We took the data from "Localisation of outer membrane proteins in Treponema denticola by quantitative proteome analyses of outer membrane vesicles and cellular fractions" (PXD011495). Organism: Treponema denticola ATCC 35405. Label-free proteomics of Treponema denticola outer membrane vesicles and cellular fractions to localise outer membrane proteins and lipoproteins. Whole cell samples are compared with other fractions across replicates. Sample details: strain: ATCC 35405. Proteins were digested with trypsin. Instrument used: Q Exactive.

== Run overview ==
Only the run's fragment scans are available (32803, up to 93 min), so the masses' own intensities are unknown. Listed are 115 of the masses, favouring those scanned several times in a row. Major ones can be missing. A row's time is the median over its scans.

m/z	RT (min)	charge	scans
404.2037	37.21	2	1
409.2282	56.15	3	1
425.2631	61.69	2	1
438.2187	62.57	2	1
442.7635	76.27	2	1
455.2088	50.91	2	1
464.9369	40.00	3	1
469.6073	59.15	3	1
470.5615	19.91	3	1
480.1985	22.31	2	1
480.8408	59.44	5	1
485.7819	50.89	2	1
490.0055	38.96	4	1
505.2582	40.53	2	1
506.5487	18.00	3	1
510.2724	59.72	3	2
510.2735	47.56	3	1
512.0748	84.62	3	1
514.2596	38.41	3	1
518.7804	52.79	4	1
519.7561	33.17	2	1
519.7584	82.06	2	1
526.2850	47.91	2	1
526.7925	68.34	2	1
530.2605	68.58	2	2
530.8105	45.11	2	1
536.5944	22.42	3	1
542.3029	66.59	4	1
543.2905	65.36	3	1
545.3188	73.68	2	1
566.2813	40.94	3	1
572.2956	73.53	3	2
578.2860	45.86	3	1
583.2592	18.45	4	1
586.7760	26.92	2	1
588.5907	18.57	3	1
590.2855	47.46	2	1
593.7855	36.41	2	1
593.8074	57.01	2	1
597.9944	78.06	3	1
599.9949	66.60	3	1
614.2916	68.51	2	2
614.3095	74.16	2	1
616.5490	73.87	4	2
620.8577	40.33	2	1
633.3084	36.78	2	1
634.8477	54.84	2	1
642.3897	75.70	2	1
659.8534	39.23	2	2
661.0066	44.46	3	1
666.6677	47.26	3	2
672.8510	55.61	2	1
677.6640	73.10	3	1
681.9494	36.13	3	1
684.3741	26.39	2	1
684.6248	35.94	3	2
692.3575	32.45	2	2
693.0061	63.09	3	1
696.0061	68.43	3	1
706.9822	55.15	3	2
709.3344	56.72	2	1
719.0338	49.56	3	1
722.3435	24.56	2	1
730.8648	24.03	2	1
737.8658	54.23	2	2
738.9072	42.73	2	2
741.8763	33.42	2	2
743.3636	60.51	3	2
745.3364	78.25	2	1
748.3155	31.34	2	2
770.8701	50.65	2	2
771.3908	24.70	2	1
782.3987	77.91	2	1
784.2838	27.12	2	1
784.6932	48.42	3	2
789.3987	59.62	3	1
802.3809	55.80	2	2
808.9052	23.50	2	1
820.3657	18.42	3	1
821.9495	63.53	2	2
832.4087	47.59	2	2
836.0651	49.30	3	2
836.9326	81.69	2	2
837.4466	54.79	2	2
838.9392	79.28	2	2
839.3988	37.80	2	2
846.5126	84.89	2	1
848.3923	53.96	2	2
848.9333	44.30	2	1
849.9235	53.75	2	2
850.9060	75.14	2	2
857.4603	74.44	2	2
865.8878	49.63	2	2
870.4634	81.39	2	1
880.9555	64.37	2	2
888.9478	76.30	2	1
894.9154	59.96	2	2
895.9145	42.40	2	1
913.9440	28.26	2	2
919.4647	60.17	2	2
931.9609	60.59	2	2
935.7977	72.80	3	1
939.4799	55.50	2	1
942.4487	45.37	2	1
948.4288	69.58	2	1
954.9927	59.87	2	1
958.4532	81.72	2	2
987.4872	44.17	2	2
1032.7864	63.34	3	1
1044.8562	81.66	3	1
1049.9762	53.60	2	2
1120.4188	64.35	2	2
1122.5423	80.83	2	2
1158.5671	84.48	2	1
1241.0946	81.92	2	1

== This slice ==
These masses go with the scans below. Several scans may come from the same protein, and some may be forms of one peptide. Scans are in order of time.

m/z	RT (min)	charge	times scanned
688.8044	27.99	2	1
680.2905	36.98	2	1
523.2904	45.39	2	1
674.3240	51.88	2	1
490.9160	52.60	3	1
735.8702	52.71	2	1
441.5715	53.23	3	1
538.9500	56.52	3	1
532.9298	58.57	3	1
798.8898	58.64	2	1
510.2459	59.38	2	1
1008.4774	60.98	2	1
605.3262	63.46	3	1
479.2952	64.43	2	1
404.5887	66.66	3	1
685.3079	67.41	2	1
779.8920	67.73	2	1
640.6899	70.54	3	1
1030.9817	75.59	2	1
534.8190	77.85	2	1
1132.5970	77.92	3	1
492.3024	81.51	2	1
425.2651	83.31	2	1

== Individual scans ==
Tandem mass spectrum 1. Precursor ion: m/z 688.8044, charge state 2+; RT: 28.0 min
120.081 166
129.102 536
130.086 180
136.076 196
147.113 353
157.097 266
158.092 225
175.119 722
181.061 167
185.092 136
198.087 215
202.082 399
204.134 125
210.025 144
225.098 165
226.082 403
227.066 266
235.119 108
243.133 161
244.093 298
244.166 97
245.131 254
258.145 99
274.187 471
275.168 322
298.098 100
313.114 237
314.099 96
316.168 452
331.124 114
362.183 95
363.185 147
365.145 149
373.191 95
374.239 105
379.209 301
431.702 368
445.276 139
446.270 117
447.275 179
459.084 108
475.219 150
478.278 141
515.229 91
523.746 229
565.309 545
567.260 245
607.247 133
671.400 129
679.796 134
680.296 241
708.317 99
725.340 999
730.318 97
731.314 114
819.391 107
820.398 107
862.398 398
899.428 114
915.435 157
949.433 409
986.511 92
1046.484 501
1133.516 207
Candidate: QDSPSHC[+57.0215]SVGFR - 99%
Protein: DHH superfamily protein, subfamily 1 (TDE_1479, Q73MM9)
Interpreted peaks: 120.081 is F immonium, 129.102 is internal VG-CO, 157.097 is internal VG, 158.092 is y1-NH3, 175.119 is y1, 185.092 is internal SP, 225.098 is internal SH, 226.082 is b2-H2O, 227.066 is b2-NH3, 244.093 is b2, 298.098 is internal HC[+57.0215], 313.114 is b3-H2O, 314.099 is b3-NH3, 331.124 is b3, 362.183 is y3-NH3, 379.209 is y3, 431.702 is y7++, 475.219 is y8++, 478.278 is y4, 515.229 is y9-NH3++, 523.746 is y9++, 565.309 is y5, 567.260 is y10++, 679.796 is prec-H2O++, 680.296 is prec-NH3++, 708.317 is y6-NH3, 725.340 is y6, 862.398 is y7, 949.433 is y8, 1046.484 is y9, 1133.516 is y10

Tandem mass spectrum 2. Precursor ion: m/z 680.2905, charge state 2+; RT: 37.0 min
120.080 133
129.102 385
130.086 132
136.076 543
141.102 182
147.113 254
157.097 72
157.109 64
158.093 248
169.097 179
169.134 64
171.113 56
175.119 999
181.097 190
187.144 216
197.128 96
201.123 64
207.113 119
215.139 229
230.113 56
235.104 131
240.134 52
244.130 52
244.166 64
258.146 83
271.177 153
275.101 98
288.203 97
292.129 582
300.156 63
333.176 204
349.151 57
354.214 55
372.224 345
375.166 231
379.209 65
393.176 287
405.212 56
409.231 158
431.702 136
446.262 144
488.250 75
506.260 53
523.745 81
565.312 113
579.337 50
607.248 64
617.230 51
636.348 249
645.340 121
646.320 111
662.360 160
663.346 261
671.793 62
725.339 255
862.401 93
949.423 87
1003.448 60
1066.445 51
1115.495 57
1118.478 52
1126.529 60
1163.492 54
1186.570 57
Compared with scan 1, this peptide measures about 17.03 Da lighter. The peaks in common include scan 1's y1, y3, y5, y6, y7, y7++, y8 and y9++.
Candidate: [-17.0265]-QDSPSHC[+57.0215]SVGFR - 99%
Protein: DHH superfamily protein, subfamily 1 (TDE_1479, Q73MM9)
Interpreted peaks: 120.080 is F immonium, 157.109 is y1-H2O, 158.093 is y1-NH3, 175.119 is y1, 244.130 is internal SVG, 379.209 is y3, 431.702 is y7++, 523.745 is y9++, 565.312 is y5, 617.230 is b6-H2O, 725.339 is y6, 862.401 is y7, 949.423 is y8, 1115.495 is y10-H2O

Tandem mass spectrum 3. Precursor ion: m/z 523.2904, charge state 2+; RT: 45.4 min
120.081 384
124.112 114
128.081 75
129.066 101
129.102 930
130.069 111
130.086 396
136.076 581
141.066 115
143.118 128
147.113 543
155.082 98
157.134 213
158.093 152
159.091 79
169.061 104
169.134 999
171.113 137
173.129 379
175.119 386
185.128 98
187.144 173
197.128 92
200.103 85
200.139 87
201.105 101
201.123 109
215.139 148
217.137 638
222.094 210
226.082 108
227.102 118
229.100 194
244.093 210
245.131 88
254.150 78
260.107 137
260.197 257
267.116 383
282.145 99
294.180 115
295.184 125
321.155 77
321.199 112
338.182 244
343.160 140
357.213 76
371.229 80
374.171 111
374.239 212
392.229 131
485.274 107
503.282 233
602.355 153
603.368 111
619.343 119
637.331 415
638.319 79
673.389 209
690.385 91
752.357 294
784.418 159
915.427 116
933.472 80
Candidate: IMQAVENLK - 99%
Protein: Iron compound ABC transporter, periplasmic iron compound-binding protein, putative (TDE_2356, Q73K66)
Interpreted peaks: 129.102 is y1-H2O, 130.086 is y1-NH3, 147.113 is y1, 217.137 is a2, 245.131 is b2, 260.197 is y2, 343.160 is internal VEN, 357.213 is y3-NH3, 374.239 is y3, 485.274 is y4-H2O, 503.282 is y4, 602.355 is y5, 673.389 is y6, 784.418 is y7-NH3

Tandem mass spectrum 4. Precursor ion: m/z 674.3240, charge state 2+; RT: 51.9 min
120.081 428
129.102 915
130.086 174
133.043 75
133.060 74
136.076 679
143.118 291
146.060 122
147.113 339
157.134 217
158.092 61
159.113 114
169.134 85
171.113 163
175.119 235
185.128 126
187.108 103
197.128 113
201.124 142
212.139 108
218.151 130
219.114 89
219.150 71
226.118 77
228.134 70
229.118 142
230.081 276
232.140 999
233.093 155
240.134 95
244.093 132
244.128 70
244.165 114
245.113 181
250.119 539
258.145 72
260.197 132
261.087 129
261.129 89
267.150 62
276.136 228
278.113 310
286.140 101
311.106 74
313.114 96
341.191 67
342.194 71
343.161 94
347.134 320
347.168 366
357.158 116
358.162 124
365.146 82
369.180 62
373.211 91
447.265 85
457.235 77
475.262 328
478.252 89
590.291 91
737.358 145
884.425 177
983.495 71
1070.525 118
Candidate: NYSVFFDKN[+0.9840]GR - 90%
Protein: Lipoprotein (TDE_0048, Q73RN7)
Interpreted peaks: 120.081 is F immonium, 136.076 is Y immonium, 158.092 is y1-NH3, 159.113 is internal SV-CO, 175.119 is y1, 187.108 is internal SV, 232.140 is y2, 244.128 is internal DK, 250.119 is a2, 261.087 is b2-NH3, 278.113 is b2, 347.134 is b3-H2O, 347.168 is y3, 365.146 is b3, 369.180 is y6++, 475.262 is y4, 590.291 is y5, 737.358 is y6, 884.425 is y7, 983.495 is y8, 1070.525 is y9

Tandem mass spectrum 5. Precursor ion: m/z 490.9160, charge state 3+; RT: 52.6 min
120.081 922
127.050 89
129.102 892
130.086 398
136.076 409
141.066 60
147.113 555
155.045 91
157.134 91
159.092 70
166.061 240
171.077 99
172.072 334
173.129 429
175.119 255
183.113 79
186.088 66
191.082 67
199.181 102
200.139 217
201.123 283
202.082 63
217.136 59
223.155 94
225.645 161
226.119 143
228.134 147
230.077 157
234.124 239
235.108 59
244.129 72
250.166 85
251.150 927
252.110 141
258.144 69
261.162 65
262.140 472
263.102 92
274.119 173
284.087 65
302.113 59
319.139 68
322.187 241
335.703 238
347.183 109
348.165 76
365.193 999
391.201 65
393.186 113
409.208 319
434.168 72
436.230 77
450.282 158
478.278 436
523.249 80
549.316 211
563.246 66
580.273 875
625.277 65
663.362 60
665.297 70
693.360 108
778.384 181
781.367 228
Candidate: IHNIANDIGNFDK - 99%
Protein: Iron compound ABC transporter, periplasmic iron compound-binding protein, putative (TDE_2356, Q73K66)
Interpreted peaks: 120.081 is F immonium, 129.102 is y1-H2O, 130.086 is y1-NH3, 147.113 is y1, 172.072 is internal GN, 186.088 is internal AN, 200.139 is internal NI-CO, 202.082 is internal ND-CO, 223.155 is a2, 228.134 is internal NI, 230.077 is internal ND, 235.108 is internal FD-CO, 244.129 is y2-H2O, 251.150 is b2, 252.110 is internal HN, 262.140 is y2, 263.102 is internal FD, 319.139 is internal GNF, 347.183 is y6++, 348.165 is b3-NH3, 365.193 is b3, 391.201 is y3-H2O, 409.208 is y3, 434.168 is internal GNFD, 436.230 is internal HNIA, 450.282 is a4, 478.278 is b4, 523.249 is y4, 549.316 is b5, 563.246 is y5-NH3, 580.273 is y5, 663.362 is b6, 693.360 is y6, 778.384 is b7

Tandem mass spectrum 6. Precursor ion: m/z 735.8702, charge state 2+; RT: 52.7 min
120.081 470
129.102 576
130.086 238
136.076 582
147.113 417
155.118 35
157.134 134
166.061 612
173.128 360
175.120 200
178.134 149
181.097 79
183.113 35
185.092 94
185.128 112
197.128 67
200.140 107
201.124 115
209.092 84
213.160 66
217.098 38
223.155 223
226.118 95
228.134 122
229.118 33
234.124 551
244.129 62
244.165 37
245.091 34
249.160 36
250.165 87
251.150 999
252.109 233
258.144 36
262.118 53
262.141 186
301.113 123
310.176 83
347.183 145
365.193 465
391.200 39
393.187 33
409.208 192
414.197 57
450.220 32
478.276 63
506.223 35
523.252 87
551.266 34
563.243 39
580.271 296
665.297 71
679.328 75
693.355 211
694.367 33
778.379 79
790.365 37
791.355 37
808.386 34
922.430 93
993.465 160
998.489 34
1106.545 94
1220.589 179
The same neutral mass as scan 5, at another charge and at about the same time. Shared peaks include scan 5's b7, y1, y2, y3, y4, y5, y6 and y6++.
Candidate: IHNIANDIGNFDK - 99%
Protein: Iron compound ABC transporter, periplasmic iron compound-binding protein, putative (TDE_2356, Q73K66)
Interpreted peaks: 120.081 is F immonium, 129.102 is y1-H2O, 130.086 is y1-NH3, 147.113 is y1, 157.134 is internal IA-CO, 185.128 is internal IA, 200.140 is internal NI-CO, 201.124 is internal DI-CO, 223.155 is a2, 228.134 is internal NI, 229.118 is internal DI, 234.124 is internal NF-CO, 244.129 is y2-H2O, 251.150 is b2, 252.109 is internal HN, 262.118 is internal NF, 262.141 is y2, 301.113 is internal AND, 347.183 is y6++, 365.193 is b3, 391.200 is y3-H2O, 409.208 is y3, 414.197 is internal IAND, 478.276 is b4, 506.223 is y4-NH3, 523.252 is y4, 563.243 is y5-NH3, 580.271 is y5, 679.328 is y12++, 693.355 is y6, 778.379 is b7, 790.365 is y7-H2O, 791.355 is y7-NH3, 808.386 is y7, 922.430 is y8, 993.465 is y9, 1106.545 is y10, 1220.589 is y11

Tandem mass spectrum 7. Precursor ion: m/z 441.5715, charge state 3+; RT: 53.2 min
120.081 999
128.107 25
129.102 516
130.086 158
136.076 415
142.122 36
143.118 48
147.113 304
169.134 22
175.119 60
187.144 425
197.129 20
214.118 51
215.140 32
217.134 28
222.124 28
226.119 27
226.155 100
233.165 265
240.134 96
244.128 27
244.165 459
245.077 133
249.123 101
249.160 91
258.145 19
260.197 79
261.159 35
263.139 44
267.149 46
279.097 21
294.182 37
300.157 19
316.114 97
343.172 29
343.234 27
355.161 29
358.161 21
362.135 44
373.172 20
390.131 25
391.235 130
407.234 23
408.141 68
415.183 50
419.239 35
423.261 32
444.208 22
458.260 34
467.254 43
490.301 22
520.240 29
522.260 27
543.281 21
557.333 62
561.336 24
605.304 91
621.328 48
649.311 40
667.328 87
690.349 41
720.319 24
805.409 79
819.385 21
Candidate: LFEKDEAVFPK - 99%
Protein: CarB family protein (TDE_2209, Q73KK9)
Interpreted peaks: 120.081 is F immonium, 129.102 is y1-H2O, 130.086 is y1-NH3, 147.113 is y1, 226.155 is y2-H2O, 233.165 is a2, 240.134 is internal EK-H2O, 244.128 is internal KD, 244.165 is y2, 245.077 is internal DE, 258.145 is internal EK, 261.159 is b2, 300.157 is internal EAV, 316.114 is internal DEA, 373.172 is b6-NH3++, 391.235 is y3, 415.183 is internal DEAV, 444.208 is internal KDEA, 467.254 is y8++, 490.301 is y4, 520.240 is internal FEKD, 561.336 is y5, 605.304 is y10++, 805.409 is y7

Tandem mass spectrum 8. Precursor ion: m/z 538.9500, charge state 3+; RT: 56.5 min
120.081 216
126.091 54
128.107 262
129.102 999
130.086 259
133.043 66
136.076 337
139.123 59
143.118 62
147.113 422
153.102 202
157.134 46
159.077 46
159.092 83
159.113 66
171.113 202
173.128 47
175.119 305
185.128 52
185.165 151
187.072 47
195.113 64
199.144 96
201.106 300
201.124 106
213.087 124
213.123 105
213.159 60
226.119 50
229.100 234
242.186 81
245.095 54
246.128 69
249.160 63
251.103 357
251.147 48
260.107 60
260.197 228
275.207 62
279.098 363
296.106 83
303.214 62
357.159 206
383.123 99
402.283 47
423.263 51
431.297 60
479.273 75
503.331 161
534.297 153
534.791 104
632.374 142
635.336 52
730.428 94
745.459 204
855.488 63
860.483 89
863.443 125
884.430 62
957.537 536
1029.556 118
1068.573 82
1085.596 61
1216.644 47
Candidate: IGMPMQPDIETVKR - 99%
Protein: Iron compound ABC transporter, periplasmic iron compound-binding protein, putative (TDE_2356, Q73K66)
Interpreted peaks: 143.118 is a2, 153.102 is b2-H2O, 171.113 is b2, 175.119 is y1, 303.214 is y2, 357.159 is internal PMQ, 402.283 is y3, 479.273 is y8++, 503.331 is y4, 534.297 is y9-H2O++, 534.791 is y9-NH3++, 632.374 is y5, 745.459 is y6, 860.483 is y7, 957.537 is y8, 1068.573 is y9-NH3, 1085.596 is y9, 1216.644 is y10

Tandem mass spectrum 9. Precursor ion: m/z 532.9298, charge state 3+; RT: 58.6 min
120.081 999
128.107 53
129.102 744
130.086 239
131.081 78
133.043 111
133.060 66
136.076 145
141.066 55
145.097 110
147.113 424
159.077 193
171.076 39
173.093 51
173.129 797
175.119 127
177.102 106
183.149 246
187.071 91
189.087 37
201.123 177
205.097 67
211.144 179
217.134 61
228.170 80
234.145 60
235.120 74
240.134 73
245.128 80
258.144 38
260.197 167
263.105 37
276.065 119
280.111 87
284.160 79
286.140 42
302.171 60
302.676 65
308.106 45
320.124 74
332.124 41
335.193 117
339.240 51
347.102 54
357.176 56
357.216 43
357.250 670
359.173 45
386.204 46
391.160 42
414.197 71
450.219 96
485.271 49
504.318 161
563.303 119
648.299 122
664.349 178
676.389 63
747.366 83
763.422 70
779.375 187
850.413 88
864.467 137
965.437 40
Candidate: VKEAGFDADC[+57.0215]FPLK - 99%
Protein: Lipoprotein (TDE_0048, Q73RN7)
Interpreted peaks: 120.081 is F immonium, 129.102 is y1-H2O, 130.086 is y1-NH3, 133.043 is C(cam) immonium, 147.113 is y1, 211.144 is b2-NH3, 228.170 is b2, 260.197 is y2, 320.124 is internal GFD, 339.240 is y3-H2O, 347.102 is internal ADC[+57.0215], 357.216 is b3, 357.250 is y3, 386.204 is internal KEAG, 391.160 is internal AGFD, 414.197 is y11+++, 485.271 is b5, 504.318 is y4, 664.349 is y5, 747.366 is b7, 779.375 is y6, 850.413 is y7, 965.437 is y8

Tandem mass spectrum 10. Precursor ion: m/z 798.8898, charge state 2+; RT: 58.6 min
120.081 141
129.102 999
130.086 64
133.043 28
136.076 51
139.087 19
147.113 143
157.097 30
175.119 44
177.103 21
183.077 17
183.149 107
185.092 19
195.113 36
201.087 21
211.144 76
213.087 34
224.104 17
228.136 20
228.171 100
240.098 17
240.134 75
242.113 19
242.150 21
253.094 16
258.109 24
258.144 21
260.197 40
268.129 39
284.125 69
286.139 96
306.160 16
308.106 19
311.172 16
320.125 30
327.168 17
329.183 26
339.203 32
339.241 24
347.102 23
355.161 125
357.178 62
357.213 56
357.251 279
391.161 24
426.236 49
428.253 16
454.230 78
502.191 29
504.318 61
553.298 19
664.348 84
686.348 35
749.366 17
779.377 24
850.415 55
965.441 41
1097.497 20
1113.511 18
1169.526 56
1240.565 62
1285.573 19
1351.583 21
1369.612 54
Same neutral mass as scan 9, in a different charge state and at about the same time. Recurring here: that scan's y1, y2, y3, y4, y5, y6, y7 and y8.
Candidate: VKEAGFDADC[+57.0215]FPLK - 99%
Protein: Lipoprotein (TDE_0048, Q73RN7)
Interpreted peaks: 120.081 is F immonium, 129.102 is y1-H2O, 130.086 is y1-NH3, 133.043 is C(cam) immonium, 147.113 is y1, 211.144 is b2-NH3, 228.171 is b2, 240.098 is internal EAG-H2O, 258.109 is internal EAG, 260.197 is y2, 311.172 is internal KEA-H2O, 320.125 is internal GFD, 329.183 is internal KEA, 339.203 is b3-H2O, 339.241 is y3-H2O, 347.102 is internal ADC[+57.0215], 357.213 is b3, 357.251 is y3, 391.161 is internal AGFD, 428.253 is b4, 504.318 is y4, 664.348 is y5, 779.377 is y6, 850.415 is y7, 965.441 is y8, 1169.526 is y10, 1240.565 is y11, 1369.612 is y12

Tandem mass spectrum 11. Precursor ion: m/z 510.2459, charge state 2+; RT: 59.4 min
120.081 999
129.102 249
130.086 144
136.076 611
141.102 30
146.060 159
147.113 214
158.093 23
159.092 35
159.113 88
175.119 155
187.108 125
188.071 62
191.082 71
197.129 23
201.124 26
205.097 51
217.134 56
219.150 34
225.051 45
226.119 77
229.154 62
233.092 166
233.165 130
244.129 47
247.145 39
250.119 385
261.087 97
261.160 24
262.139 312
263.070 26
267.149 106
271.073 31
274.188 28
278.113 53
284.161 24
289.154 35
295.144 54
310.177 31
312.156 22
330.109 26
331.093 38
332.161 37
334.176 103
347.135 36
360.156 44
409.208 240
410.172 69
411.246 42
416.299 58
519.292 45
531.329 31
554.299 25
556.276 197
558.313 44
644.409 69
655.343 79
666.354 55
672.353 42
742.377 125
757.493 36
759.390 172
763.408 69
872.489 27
Against scan 4, this peptide measures about 328.16 Da lighter. Recurring here: that scan's b2. Shifted by that mass: scan 4's y5 to 262.139 (y2 here), y6 to 409.208 (y3 here), y7 to 556.276 (y4 here), y8 to 655.343 (y5 here), y9 to 742.377 (y6 here).
Candidate: NYSVFFDK - 99%
Protein: Lipoprotein (TDE_0048, Q73RN7)
Interpreted peaks: 120.081 is F immonium, 129.102 is y1-H2O, 130.086 is y1-NH3, 136.076 is Y immonium, 147.113 is y1, 159.113 is internal SV-CO, 187.108 is internal SV, 219.150 is internal VF-CO, 244.129 is y2-H2O, 247.145 is internal VF, 250.119 is a2, 261.087 is b2-NH3, 262.139 is y2, 267.149 is internal FF-CO, 278.113 is b2, 295.144 is internal FF, 334.176 is internal SVF, 347.135 is b3-H2O, 409.208 is y3, 410.172 is internal FFD, 556.276 is y4, 655.343 is y5, 742.377 is y6

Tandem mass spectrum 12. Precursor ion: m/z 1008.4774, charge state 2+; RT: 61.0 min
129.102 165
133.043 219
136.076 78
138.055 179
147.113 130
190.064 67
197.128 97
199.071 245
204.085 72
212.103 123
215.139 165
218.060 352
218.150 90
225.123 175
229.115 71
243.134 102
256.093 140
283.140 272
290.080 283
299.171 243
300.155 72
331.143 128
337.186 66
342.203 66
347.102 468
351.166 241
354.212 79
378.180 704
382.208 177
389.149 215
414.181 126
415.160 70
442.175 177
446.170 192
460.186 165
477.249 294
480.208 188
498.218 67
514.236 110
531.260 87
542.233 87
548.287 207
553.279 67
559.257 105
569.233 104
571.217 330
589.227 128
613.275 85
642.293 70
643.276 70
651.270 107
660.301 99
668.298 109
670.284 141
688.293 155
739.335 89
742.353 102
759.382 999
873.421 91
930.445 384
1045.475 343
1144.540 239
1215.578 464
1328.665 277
Candidate: ELGC[+57.0215]EVIAVDGNPNAVC[+57.0215]AK - 99%
Protein: CarB family protein (TDE_2209, Q73KK9)
Interpreted peaks: 129.102 is y1-H2O, 133.043 is C(cam) immonium, 147.113 is y1, 190.064 is internal GC[+57.0215]-CO, 212.103 is internal NP, 215.139 is a2, 218.060 is internal GC[+57.0215], 218.150 is y2, 225.123 is b2-H2O, 243.134 is b2, 283.140 is internal PNA, 290.080 is internal C[+57.0215]E, 300.155 is b3, 331.143 is internal LGC[+57.0215], 342.203 is internal EVI, 347.102 is internal GC[+57.0215]E, 378.180 is y3, 382.208 is internal PNAV, 389.149 is internal C[+57.0215]EV, 442.175 is b4-H2O, 446.170 is internal GC[+57.0215]EV, 460.186 is b4, 477.249 is y4, 514.236 is y10-H2O++, 531.260 is y5-NH3, 548.287 is y5, 571.217 is b5-H2O, 589.227 is b5, 613.275 is internal PNAVC[+57.0215]A, 660.301 is a6, 670.284 is b6-H2O, 688.293 is b6, 742.353 is y7-NH3, 759.382 is y7, 873.421 is y8, 930.445 is y9, 1045.475 is y10, 1144.540 is y11, 1215.578 is y12, 1328.665 is y13

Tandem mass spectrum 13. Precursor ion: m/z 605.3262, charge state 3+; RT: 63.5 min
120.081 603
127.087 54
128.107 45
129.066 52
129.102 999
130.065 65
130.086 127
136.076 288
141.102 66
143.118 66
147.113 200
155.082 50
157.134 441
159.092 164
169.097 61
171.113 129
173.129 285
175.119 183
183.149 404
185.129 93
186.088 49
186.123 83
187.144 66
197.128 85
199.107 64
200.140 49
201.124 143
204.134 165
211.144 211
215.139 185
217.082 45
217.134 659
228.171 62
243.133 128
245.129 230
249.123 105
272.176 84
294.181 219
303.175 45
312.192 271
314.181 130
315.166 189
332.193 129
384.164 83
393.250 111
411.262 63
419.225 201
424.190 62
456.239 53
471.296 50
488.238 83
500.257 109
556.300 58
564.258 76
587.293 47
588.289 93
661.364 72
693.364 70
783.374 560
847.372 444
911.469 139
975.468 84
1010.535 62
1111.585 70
Candidate: AIPFPITVKPADNM[+15.9949]GAR - 99%
Protein: CarB family protein (TDE_2209, Q73KK9)
Interpreted peaks: 120.081 is F immonium, 157.134 is a2, 175.119 is y1, 185.129 is b2, 294.181 is internal PIT-H2O, 303.175 is y3, 312.192 is internal PIT, 411.262 is internal PITV, 424.190 is y8++, 456.239 is y9-CH4SO++, 488.238 is y9++, 500.257 is y5-CH4SO, 556.300 is y11-CH4SO++, 564.258 is y5, 588.289 is y11++, 661.364 is y13-CH4SO++, 693.364 is y13++, 783.374 is y8-CH4SO, 847.372 is y8, 911.469 is y9-CH4SO, 975.468 is y9, 1010.535 is y10-CH4SO, 1111.585 is y11-CH4SO

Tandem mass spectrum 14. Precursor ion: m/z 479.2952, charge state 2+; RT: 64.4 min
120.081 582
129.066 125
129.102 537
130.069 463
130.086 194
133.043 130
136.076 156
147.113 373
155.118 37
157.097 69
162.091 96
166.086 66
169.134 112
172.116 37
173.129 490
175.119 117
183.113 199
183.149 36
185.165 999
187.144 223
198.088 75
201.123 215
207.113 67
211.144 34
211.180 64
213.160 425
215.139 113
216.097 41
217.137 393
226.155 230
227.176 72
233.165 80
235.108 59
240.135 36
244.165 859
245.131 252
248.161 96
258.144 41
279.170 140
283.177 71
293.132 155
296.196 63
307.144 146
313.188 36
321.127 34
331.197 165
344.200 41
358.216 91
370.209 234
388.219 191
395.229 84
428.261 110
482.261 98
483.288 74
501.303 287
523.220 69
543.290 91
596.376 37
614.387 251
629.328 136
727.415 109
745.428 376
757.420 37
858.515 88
Candidate: VLMLLGSPK - 99%
Protein: Iron compound ABC transporter, periplasmic iron compound-binding protein, putative (TDE_2356, Q73K66)
Interpreted peaks: 129.102 is y1-H2O, 130.086 is y1-NH3, 147.113 is y1, 185.165 is a2, 213.160 is b2, 217.137 is internal LM-CO, 226.155 is y2-H2O, 227.176 is internal LL, 240.135 is internal LGS-H2O, 244.165 is y2, 245.131 is internal LM, 258.144 is internal LGS, 313.188 is y3-H2O, 331.197 is y3, 344.200 is b3, 358.216 is internal LML, 370.209 is y4-H2O, 388.219 is y4, 483.288 is y5-H2O, 501.303 is y5, 596.376 is y6-H2O, 614.387 is y6, 727.415 is y7-H2O, 745.428 is y7, 858.515 is y8

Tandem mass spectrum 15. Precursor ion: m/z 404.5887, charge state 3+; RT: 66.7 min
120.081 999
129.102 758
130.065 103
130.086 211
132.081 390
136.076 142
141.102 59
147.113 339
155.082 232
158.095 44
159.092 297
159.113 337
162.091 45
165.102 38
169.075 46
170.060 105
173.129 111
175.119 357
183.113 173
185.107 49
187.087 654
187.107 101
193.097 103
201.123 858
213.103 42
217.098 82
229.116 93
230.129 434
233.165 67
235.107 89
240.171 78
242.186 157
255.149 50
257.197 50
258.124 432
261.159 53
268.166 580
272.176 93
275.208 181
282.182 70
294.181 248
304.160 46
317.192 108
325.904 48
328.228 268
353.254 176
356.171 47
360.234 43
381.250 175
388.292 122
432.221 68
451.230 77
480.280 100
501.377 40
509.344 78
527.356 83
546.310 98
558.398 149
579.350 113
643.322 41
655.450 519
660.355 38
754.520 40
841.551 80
Candidate: AWISVPGIIKK - 99%
Protein: CarB family protein (TDE_2209, Q73KK9)
Interpreted peaks: 129.102 is y1-H2O, 130.086 is y1-NH3, 147.113 is y1, 159.092 is W immonium, 230.129 is a2, 257.197 is y2-H2O, 258.124 is b2, 268.166 is internal PGI, 275.208 is y2, 328.228 is y6++, 381.250 is internal PGII, 388.292 is y3, 501.377 is y4, 509.344 is internal PGIIK, 558.398 is y5, 655.450 is y6, 754.520 is y7, 841.551 is y8

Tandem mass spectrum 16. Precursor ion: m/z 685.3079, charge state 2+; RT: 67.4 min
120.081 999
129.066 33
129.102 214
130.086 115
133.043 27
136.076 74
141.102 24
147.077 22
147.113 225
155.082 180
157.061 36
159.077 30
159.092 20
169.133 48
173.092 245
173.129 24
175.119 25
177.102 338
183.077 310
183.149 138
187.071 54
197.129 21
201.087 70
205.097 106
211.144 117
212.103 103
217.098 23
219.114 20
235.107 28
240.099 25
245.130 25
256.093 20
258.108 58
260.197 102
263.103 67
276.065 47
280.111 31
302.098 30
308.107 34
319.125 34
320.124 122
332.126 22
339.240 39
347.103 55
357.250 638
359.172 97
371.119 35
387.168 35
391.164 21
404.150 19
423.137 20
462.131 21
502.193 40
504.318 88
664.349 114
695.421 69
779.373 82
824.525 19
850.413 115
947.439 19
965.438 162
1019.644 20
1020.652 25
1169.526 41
Relative to scan 10, this peptide measures about 227.16 Da lighter. Shared peaks include scan 10's y2, y3, y4, y5, y6, y7, y8 and y10. Shifted by that mass: scan 10's b4 to 201.087 (b2 here).
Candidate: EAGFDADC[+57.0215]FPLK - 99%
Protein: Lipoprotein (TDE_0048, Q73RN7)
Interpreted peaks: 120.081 is F immonium, 129.066 is internal AG, 129.102 is y1-H2O, 130.086 is y1-NH3, 133.043 is C(cam) immonium, 147.113 is y1, 159.077 is internal DA-CO, 173.092 is a2, 177.102 is internal GF-CO, 183.077 is b2-H2O, 183.149 is internal PL-CO, 187.071 is internal DA, 201.087 is b2, 205.097 is internal GF, 211.144 is internal PL, 235.107 is internal FD-CO, 240.099 is b3-H2O, 245.130 is internal FP, 258.108 is b3, 260.197 is y2, 263.103 is internal FD, 276.065 is internal DC[+57.0215], 280.111 is internal C[+57.0215]F-CO, 302.098 is internal DAD, 308.107 is internal C[+57.0215]F, 320.124 is internal GFD, 339.240 is y3-H2O, 347.103 is internal ADC[+57.0215], 357.250 is y3, 387.168 is b4-H2O, 391.164 is internal AGFD, 462.131 is internal DADC[+57.0215], 502.193 is b5-H2O, 504.318 is y4, 664.349 is y5, 779.373 is y6, 850.413 is y7, 965.438 is y8, 1169.526 is y10

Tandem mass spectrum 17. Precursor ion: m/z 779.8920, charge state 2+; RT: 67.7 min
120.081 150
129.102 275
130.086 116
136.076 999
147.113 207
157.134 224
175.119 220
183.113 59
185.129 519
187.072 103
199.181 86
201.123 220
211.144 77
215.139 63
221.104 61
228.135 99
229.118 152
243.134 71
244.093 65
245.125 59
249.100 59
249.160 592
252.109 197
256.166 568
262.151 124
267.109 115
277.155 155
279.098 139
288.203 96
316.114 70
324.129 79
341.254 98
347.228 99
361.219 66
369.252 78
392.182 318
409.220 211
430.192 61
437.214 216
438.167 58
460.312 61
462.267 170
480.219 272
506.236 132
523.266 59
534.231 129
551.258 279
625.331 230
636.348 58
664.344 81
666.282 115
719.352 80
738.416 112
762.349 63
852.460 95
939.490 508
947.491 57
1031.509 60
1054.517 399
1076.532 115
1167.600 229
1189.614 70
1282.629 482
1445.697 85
Candidate: IYDLDSNLYTVSR - 99%
Protein: Iron compound ABC transporter, periplasmic iron compound-binding protein, putative (TDE_2356, Q73K66)
Interpreted peaks: 136.076 is Y immonium, 175.119 is y1, 183.113 is internal TV-H2O, 201.123 is internal TV, 228.135 is internal NL, 229.118 is internal DL, 245.125 is y2-NH3, 249.160 is a2, 262.151 is y2, 277.155 is b2, 279.098 is internal YD, 361.219 is y3, 392.182 is b3, 430.192 is internal LDSN, 462.267 is y4, 625.331 is y5, 738.416 is y6, 852.460 is y7, 939.490 is y8, 1054.517 is y9, 1167.600 is y10, 1282.629 is y11, 1445.697 is y12

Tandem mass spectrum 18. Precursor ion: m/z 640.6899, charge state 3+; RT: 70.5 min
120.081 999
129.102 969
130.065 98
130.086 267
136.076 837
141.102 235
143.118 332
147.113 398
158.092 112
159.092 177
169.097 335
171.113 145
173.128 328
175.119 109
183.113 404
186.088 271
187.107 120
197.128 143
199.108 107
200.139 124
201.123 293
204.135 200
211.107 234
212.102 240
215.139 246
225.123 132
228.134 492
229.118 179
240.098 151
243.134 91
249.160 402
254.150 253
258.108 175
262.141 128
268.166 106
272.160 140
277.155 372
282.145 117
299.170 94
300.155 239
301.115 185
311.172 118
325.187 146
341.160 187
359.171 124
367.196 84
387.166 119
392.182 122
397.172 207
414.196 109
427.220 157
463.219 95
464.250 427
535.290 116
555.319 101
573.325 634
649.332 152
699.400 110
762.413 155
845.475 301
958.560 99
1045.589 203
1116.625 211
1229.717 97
Candidate: LNADIYLASLGSKPTLDK at M+1 - 99%
Protein: Iron compound ABC transporter, periplasmic iron compound-binding protein, putative (TDE_2356, Q73K66)
Interpreted peaks: 129.102 is y1-H2O, 130.086 is y1-NH3, 136.076 is Y immonium, 147.113 is y1, 200.139 is a2, 211.107 is b2-NH3, 228.134 is b2, 254.150 is internal LAS-H2O, 262.141 is y2, 272.160 is internal LAS, 282.145 is b3-NH3, 299.170 is b3, 300.155 is internal ADI, 301.115 is internal NAD, 392.182 is internal DIY, 397.172 is b4-NH3, 414.196 is b4, 427.220 is internal PTLD, 463.219 is internal ADIY, 555.319 is y5-H2O, 573.325 is y5, 845.475 is y8, 958.560 is y9, 1045.589 is y10, 1116.625 is y11, 1229.717 is y12

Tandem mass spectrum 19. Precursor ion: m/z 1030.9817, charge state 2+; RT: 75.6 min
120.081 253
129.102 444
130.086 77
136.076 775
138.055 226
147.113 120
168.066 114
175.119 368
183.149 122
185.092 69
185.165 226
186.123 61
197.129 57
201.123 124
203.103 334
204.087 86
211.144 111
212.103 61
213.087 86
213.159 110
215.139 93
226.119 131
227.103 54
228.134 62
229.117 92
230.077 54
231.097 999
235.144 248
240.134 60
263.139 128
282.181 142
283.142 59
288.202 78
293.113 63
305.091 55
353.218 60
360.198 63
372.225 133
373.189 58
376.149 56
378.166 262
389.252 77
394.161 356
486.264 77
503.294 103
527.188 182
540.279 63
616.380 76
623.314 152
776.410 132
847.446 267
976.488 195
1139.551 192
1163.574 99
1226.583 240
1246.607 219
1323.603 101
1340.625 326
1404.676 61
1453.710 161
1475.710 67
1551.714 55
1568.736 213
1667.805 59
Candidate: TEYVDLNSYEAC[+57.0215]LNTIR - 99%
Protein: Iron compound ABC transporter, periplasmic iron compound-binding protein, putative (TDE_2356, Q73K66)
Interpreted peaks: 136.076 is Y immonium, 175.119 is y1, 197.129 is internal TI-H2O, 201.123 is internal DL-CO, 203.103 is a2, 213.087 is b2-H2O, 215.139 is internal TI, 228.134 is internal LN, 229.117 is internal DL, 231.097 is b2, 235.144 is internal YV-CO, 263.139 is internal YV, 288.202 is y2, 293.113 is internal EY, 372.225 is y3-NH3, 376.149 is b3-H2O, 378.166 is internal YVD, 389.252 is y3, 394.161 is b3, 486.264 is y4-NH3, 503.294 is y4, 616.380 is y5, 776.410 is y6, 847.446 is y7, 976.488 is y8, 1139.551 is y9, 1226.583 is y10, 1323.603 is y11-NH3, 1340.625 is y11, 1453.710 is y12, 1551.714 is y13-NH3, 1568.736 is y13, 1667.805 is y14

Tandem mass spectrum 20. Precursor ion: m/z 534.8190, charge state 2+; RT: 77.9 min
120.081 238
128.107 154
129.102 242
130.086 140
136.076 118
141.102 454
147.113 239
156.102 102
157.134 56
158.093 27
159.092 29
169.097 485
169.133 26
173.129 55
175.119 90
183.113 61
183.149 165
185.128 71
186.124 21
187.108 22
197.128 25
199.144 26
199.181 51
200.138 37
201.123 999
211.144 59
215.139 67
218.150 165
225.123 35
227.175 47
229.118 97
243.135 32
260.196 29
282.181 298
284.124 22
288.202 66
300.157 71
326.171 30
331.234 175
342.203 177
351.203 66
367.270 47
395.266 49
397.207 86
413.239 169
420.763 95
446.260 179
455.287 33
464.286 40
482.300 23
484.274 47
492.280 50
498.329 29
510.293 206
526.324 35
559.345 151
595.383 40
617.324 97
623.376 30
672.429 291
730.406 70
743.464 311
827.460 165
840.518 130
Candidate: DIPALIDLAK - 99%
Protein: CarB family protein (TDE_2209, Q73KK9)
Interpreted peaks: 129.102 is y1-H2O, 130.086 is y1-NH3, 141.102 is internal PA-CO, 147.113 is y1, 157.134 is internal AL-CO, 169.097 is internal PA, 183.149 is internal IP-CO, 185.128 is internal AL, 199.181 is internal LI-CO, 200.138 is y2-H2O, 201.123 is a2, 211.144 is internal IP, 218.150 is y2, 227.175 is internal LI, 229.118 is b2, 282.181 is internal IPA, 300.157 is internal DLA, 326.171 is b3, 331.234 is y3, 342.203 is internal LID, 395.266 is internal IPAL, 397.207 is b4, 413.239 is internal ALID, 420.763 is y8++, 446.260 is y4, 455.287 is internal LIDL, 482.300 is a5, 492.280 is b5-H2O, 510.293 is b5, 559.345 is y5, 595.383 is a6, 623.376 is b6, 672.429 is y6, 743.464 is y7, 840.518 is y8

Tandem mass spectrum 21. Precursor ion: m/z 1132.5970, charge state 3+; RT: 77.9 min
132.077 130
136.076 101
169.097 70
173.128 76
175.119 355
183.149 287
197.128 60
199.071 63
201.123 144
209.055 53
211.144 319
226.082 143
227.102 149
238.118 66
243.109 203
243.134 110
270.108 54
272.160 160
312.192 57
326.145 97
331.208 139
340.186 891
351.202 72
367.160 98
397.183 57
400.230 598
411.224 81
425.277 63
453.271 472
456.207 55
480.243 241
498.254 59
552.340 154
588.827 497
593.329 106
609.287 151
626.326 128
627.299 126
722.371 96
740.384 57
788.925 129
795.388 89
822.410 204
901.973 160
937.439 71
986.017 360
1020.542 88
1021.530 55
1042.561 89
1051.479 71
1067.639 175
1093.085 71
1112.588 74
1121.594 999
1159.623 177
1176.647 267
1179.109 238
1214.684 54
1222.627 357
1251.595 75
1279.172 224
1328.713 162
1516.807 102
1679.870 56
Candidate: no confident match

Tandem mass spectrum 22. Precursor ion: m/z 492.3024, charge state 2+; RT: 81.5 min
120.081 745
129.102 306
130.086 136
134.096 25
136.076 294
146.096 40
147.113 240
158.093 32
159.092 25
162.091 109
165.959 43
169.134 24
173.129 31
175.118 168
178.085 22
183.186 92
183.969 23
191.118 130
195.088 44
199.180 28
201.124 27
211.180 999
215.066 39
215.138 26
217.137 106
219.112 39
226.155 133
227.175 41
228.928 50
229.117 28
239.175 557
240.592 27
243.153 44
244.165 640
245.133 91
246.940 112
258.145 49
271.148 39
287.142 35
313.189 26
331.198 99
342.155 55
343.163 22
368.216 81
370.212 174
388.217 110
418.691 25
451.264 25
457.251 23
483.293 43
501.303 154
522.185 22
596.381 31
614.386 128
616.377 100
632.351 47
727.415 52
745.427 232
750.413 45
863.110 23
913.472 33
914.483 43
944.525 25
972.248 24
Relative to scan 14, this peptide measures about 26.01 Da heavier. Shared peaks include that scan's y1, y2, y3, y4, y5, y6 and y7. Moved by the same mass: scan 14's b2 to 239.175, b3 to 370.212.
Candidate: [+26.0157]-VLMLLGSPK - 85%
Protein: Iron compound ABC transporter, periplasmic iron compound-binding protein, putative (TDE_2356, Q73K66)
Interpreted peaks: 129.102 is y1-H2O, 130.086 is y1-NH3, 147.113 is y1, 199.180 is internal LL-CO, 211.180 is a2, 217.137 is internal LM-CO, 226.155 is y2-H2O, 227.175 is internal LL, 239.175 is b2, 244.165 is y2, 245.133 is internal LM, 258.145 is internal LGS, 313.189 is y3-H2O, 331.198 is y3, 370.212 is b3, 388.217 is y4, 501.303 is y5, 596.381 is b5, 614.386 is y6, 727.415 is y7-H2O, 745.427 is y7

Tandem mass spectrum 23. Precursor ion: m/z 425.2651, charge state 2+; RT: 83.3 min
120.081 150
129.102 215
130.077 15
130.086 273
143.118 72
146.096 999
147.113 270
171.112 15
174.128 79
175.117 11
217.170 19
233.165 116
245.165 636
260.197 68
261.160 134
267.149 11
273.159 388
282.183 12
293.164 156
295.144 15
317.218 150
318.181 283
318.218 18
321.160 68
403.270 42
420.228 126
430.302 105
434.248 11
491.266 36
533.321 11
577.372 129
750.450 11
Candidate: [+26.0157]-VFFLGIK - 80%
Protein: CarB family protein (TDE_2209, Q73KK9), if the peptide is right
Interpreted peaks: 120.081 is F immonium, 129.102 is y1-H2O, 130.086 is y1-NH3, 143.118 is internal LG-CO, 147.113 is y1, 171.112 is internal LG, 233.165 is internal FL-CO, 245.165 is a2, 260.197 is y2, 261.160 is internal FL, 267.149 is internal FF-CO, 273.159 is b2, 295.144 is internal FF, 317.218 is y3, 318.181 is internal FLG, 420.228 is b3, 430.302 is y4, 577.372 is y5

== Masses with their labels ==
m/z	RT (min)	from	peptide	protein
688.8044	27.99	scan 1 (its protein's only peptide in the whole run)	QDSPSHC[+57.0215]SVGFR	DHH superfamily protein, subfamily 1 (Q73MM9) (rests on one peptide)
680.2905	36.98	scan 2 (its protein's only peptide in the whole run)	[-17.0265]-QDSPSHC[+57.0215]SVGFR	DHH superfamily protein, subfamily 1 (Q73MM9) (rests on one peptide)
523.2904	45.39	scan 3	IMQAVENLK	Iron compound ABC transporter, periplasmic iron compound-binding protein, putative (Q73K66)
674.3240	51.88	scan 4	NYSVFFDKN[+0.9840]GR	Lipoprotein (Q73RN7)
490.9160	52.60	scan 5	IHNIANDIGNFDK	Iron compound ABC transporter, periplasmic iron compound-binding protein, putative (Q73K66)
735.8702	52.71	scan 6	IHNIANDIGNFDK	Iron compound ABC transporter, periplasmic iron compound-binding protein, putative (Q73K66)
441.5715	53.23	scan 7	LFEKDEAVFPK	CarB family protein (Q73KK9)
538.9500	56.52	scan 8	IGMPMQPDIETVKR	Iron compound ABC transporter, periplasmic iron compound-binding protein, putative (Q73K66)
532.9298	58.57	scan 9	VKEAGFDADC[+57.0215]FPLK	Lipoprotein (Q73RN7)
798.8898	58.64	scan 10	VKEAGFDADC[+57.0215]FPLK	Lipoprotein (Q73RN7)
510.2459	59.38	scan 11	NYSVFFDK	Lipoprotein (Q73RN7)
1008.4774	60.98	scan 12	ELGC[+57.0215]EVIAVDGNPNAVC[+57.0215]AK	CarB family protein (Q73KK9)
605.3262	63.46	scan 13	AIPFPITVKPADNM[+15.9949]GAR	CarB family protein (Q73KK9)
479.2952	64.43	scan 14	VLMLLGSPK	Iron compound ABC transporter, periplasmic iron compound-binding protein, putative (Q73K66)
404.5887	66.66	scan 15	AWISVPGIIKK	CarB family protein (Q73KK9)
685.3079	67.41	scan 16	EAGFDADC[+57.0215]FPLK	Lipoprotein (Q73RN7)
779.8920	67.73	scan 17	IYDLDSNLYTVSR	Iron compound ABC transporter, periplasmic iron compound-binding protein, putative (Q73K66)
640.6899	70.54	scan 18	LNADIYLASLGSKPTLDK at M+1	Iron compound ABC transporter, periplasmic iron compound-binding protein, putative (Q73K66)
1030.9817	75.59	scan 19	TEYVDLNSYEAC[+57.0215]LNTIR	Iron compound ABC transporter, periplasmic iron compound-binding protein, putative (Q73K66)
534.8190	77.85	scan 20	DIPALIDLAK	CarB family protein (Q73KK9)
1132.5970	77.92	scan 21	not assigned	-
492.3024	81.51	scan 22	[+26.0157]-VLMLLGSPK	Iron compound ABC transporter, periplasmic iron compound-binding protein, putative (Q73K66)
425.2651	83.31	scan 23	[+26.0157]-VFFLGIK (uncertain)	CarB family protein (Q73KK9), if the peptide is right

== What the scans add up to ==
- Scans 3, 5, 6, 8, 14, 17, 18, 19 and 22: 7 peptides of Iron compound ABC transporter, periplasmic iron compound-binding protein, putative (TDE_2356, Q73K66). These scans cover residues 88-119, 128-144, 182-190, 210-222, 276-288 and 292-300 of its 309 residues.
- Scans 4, 9, 10, 11 and 16: 4 peptides of Lipoprotein (TDE_0048, Q73RN7). These scans cover residues 100-113 and 129-139 of its 211 residues.
- Scans 7, 12, 13, 15 and 20: 5 peptides of CarB family protein (TDE_2209, Q73KK9). These scans cover residues 11-29, 41-50, 130-146, 331-341 and 361-371 of its 543 residues. Scan 23 may belong here too.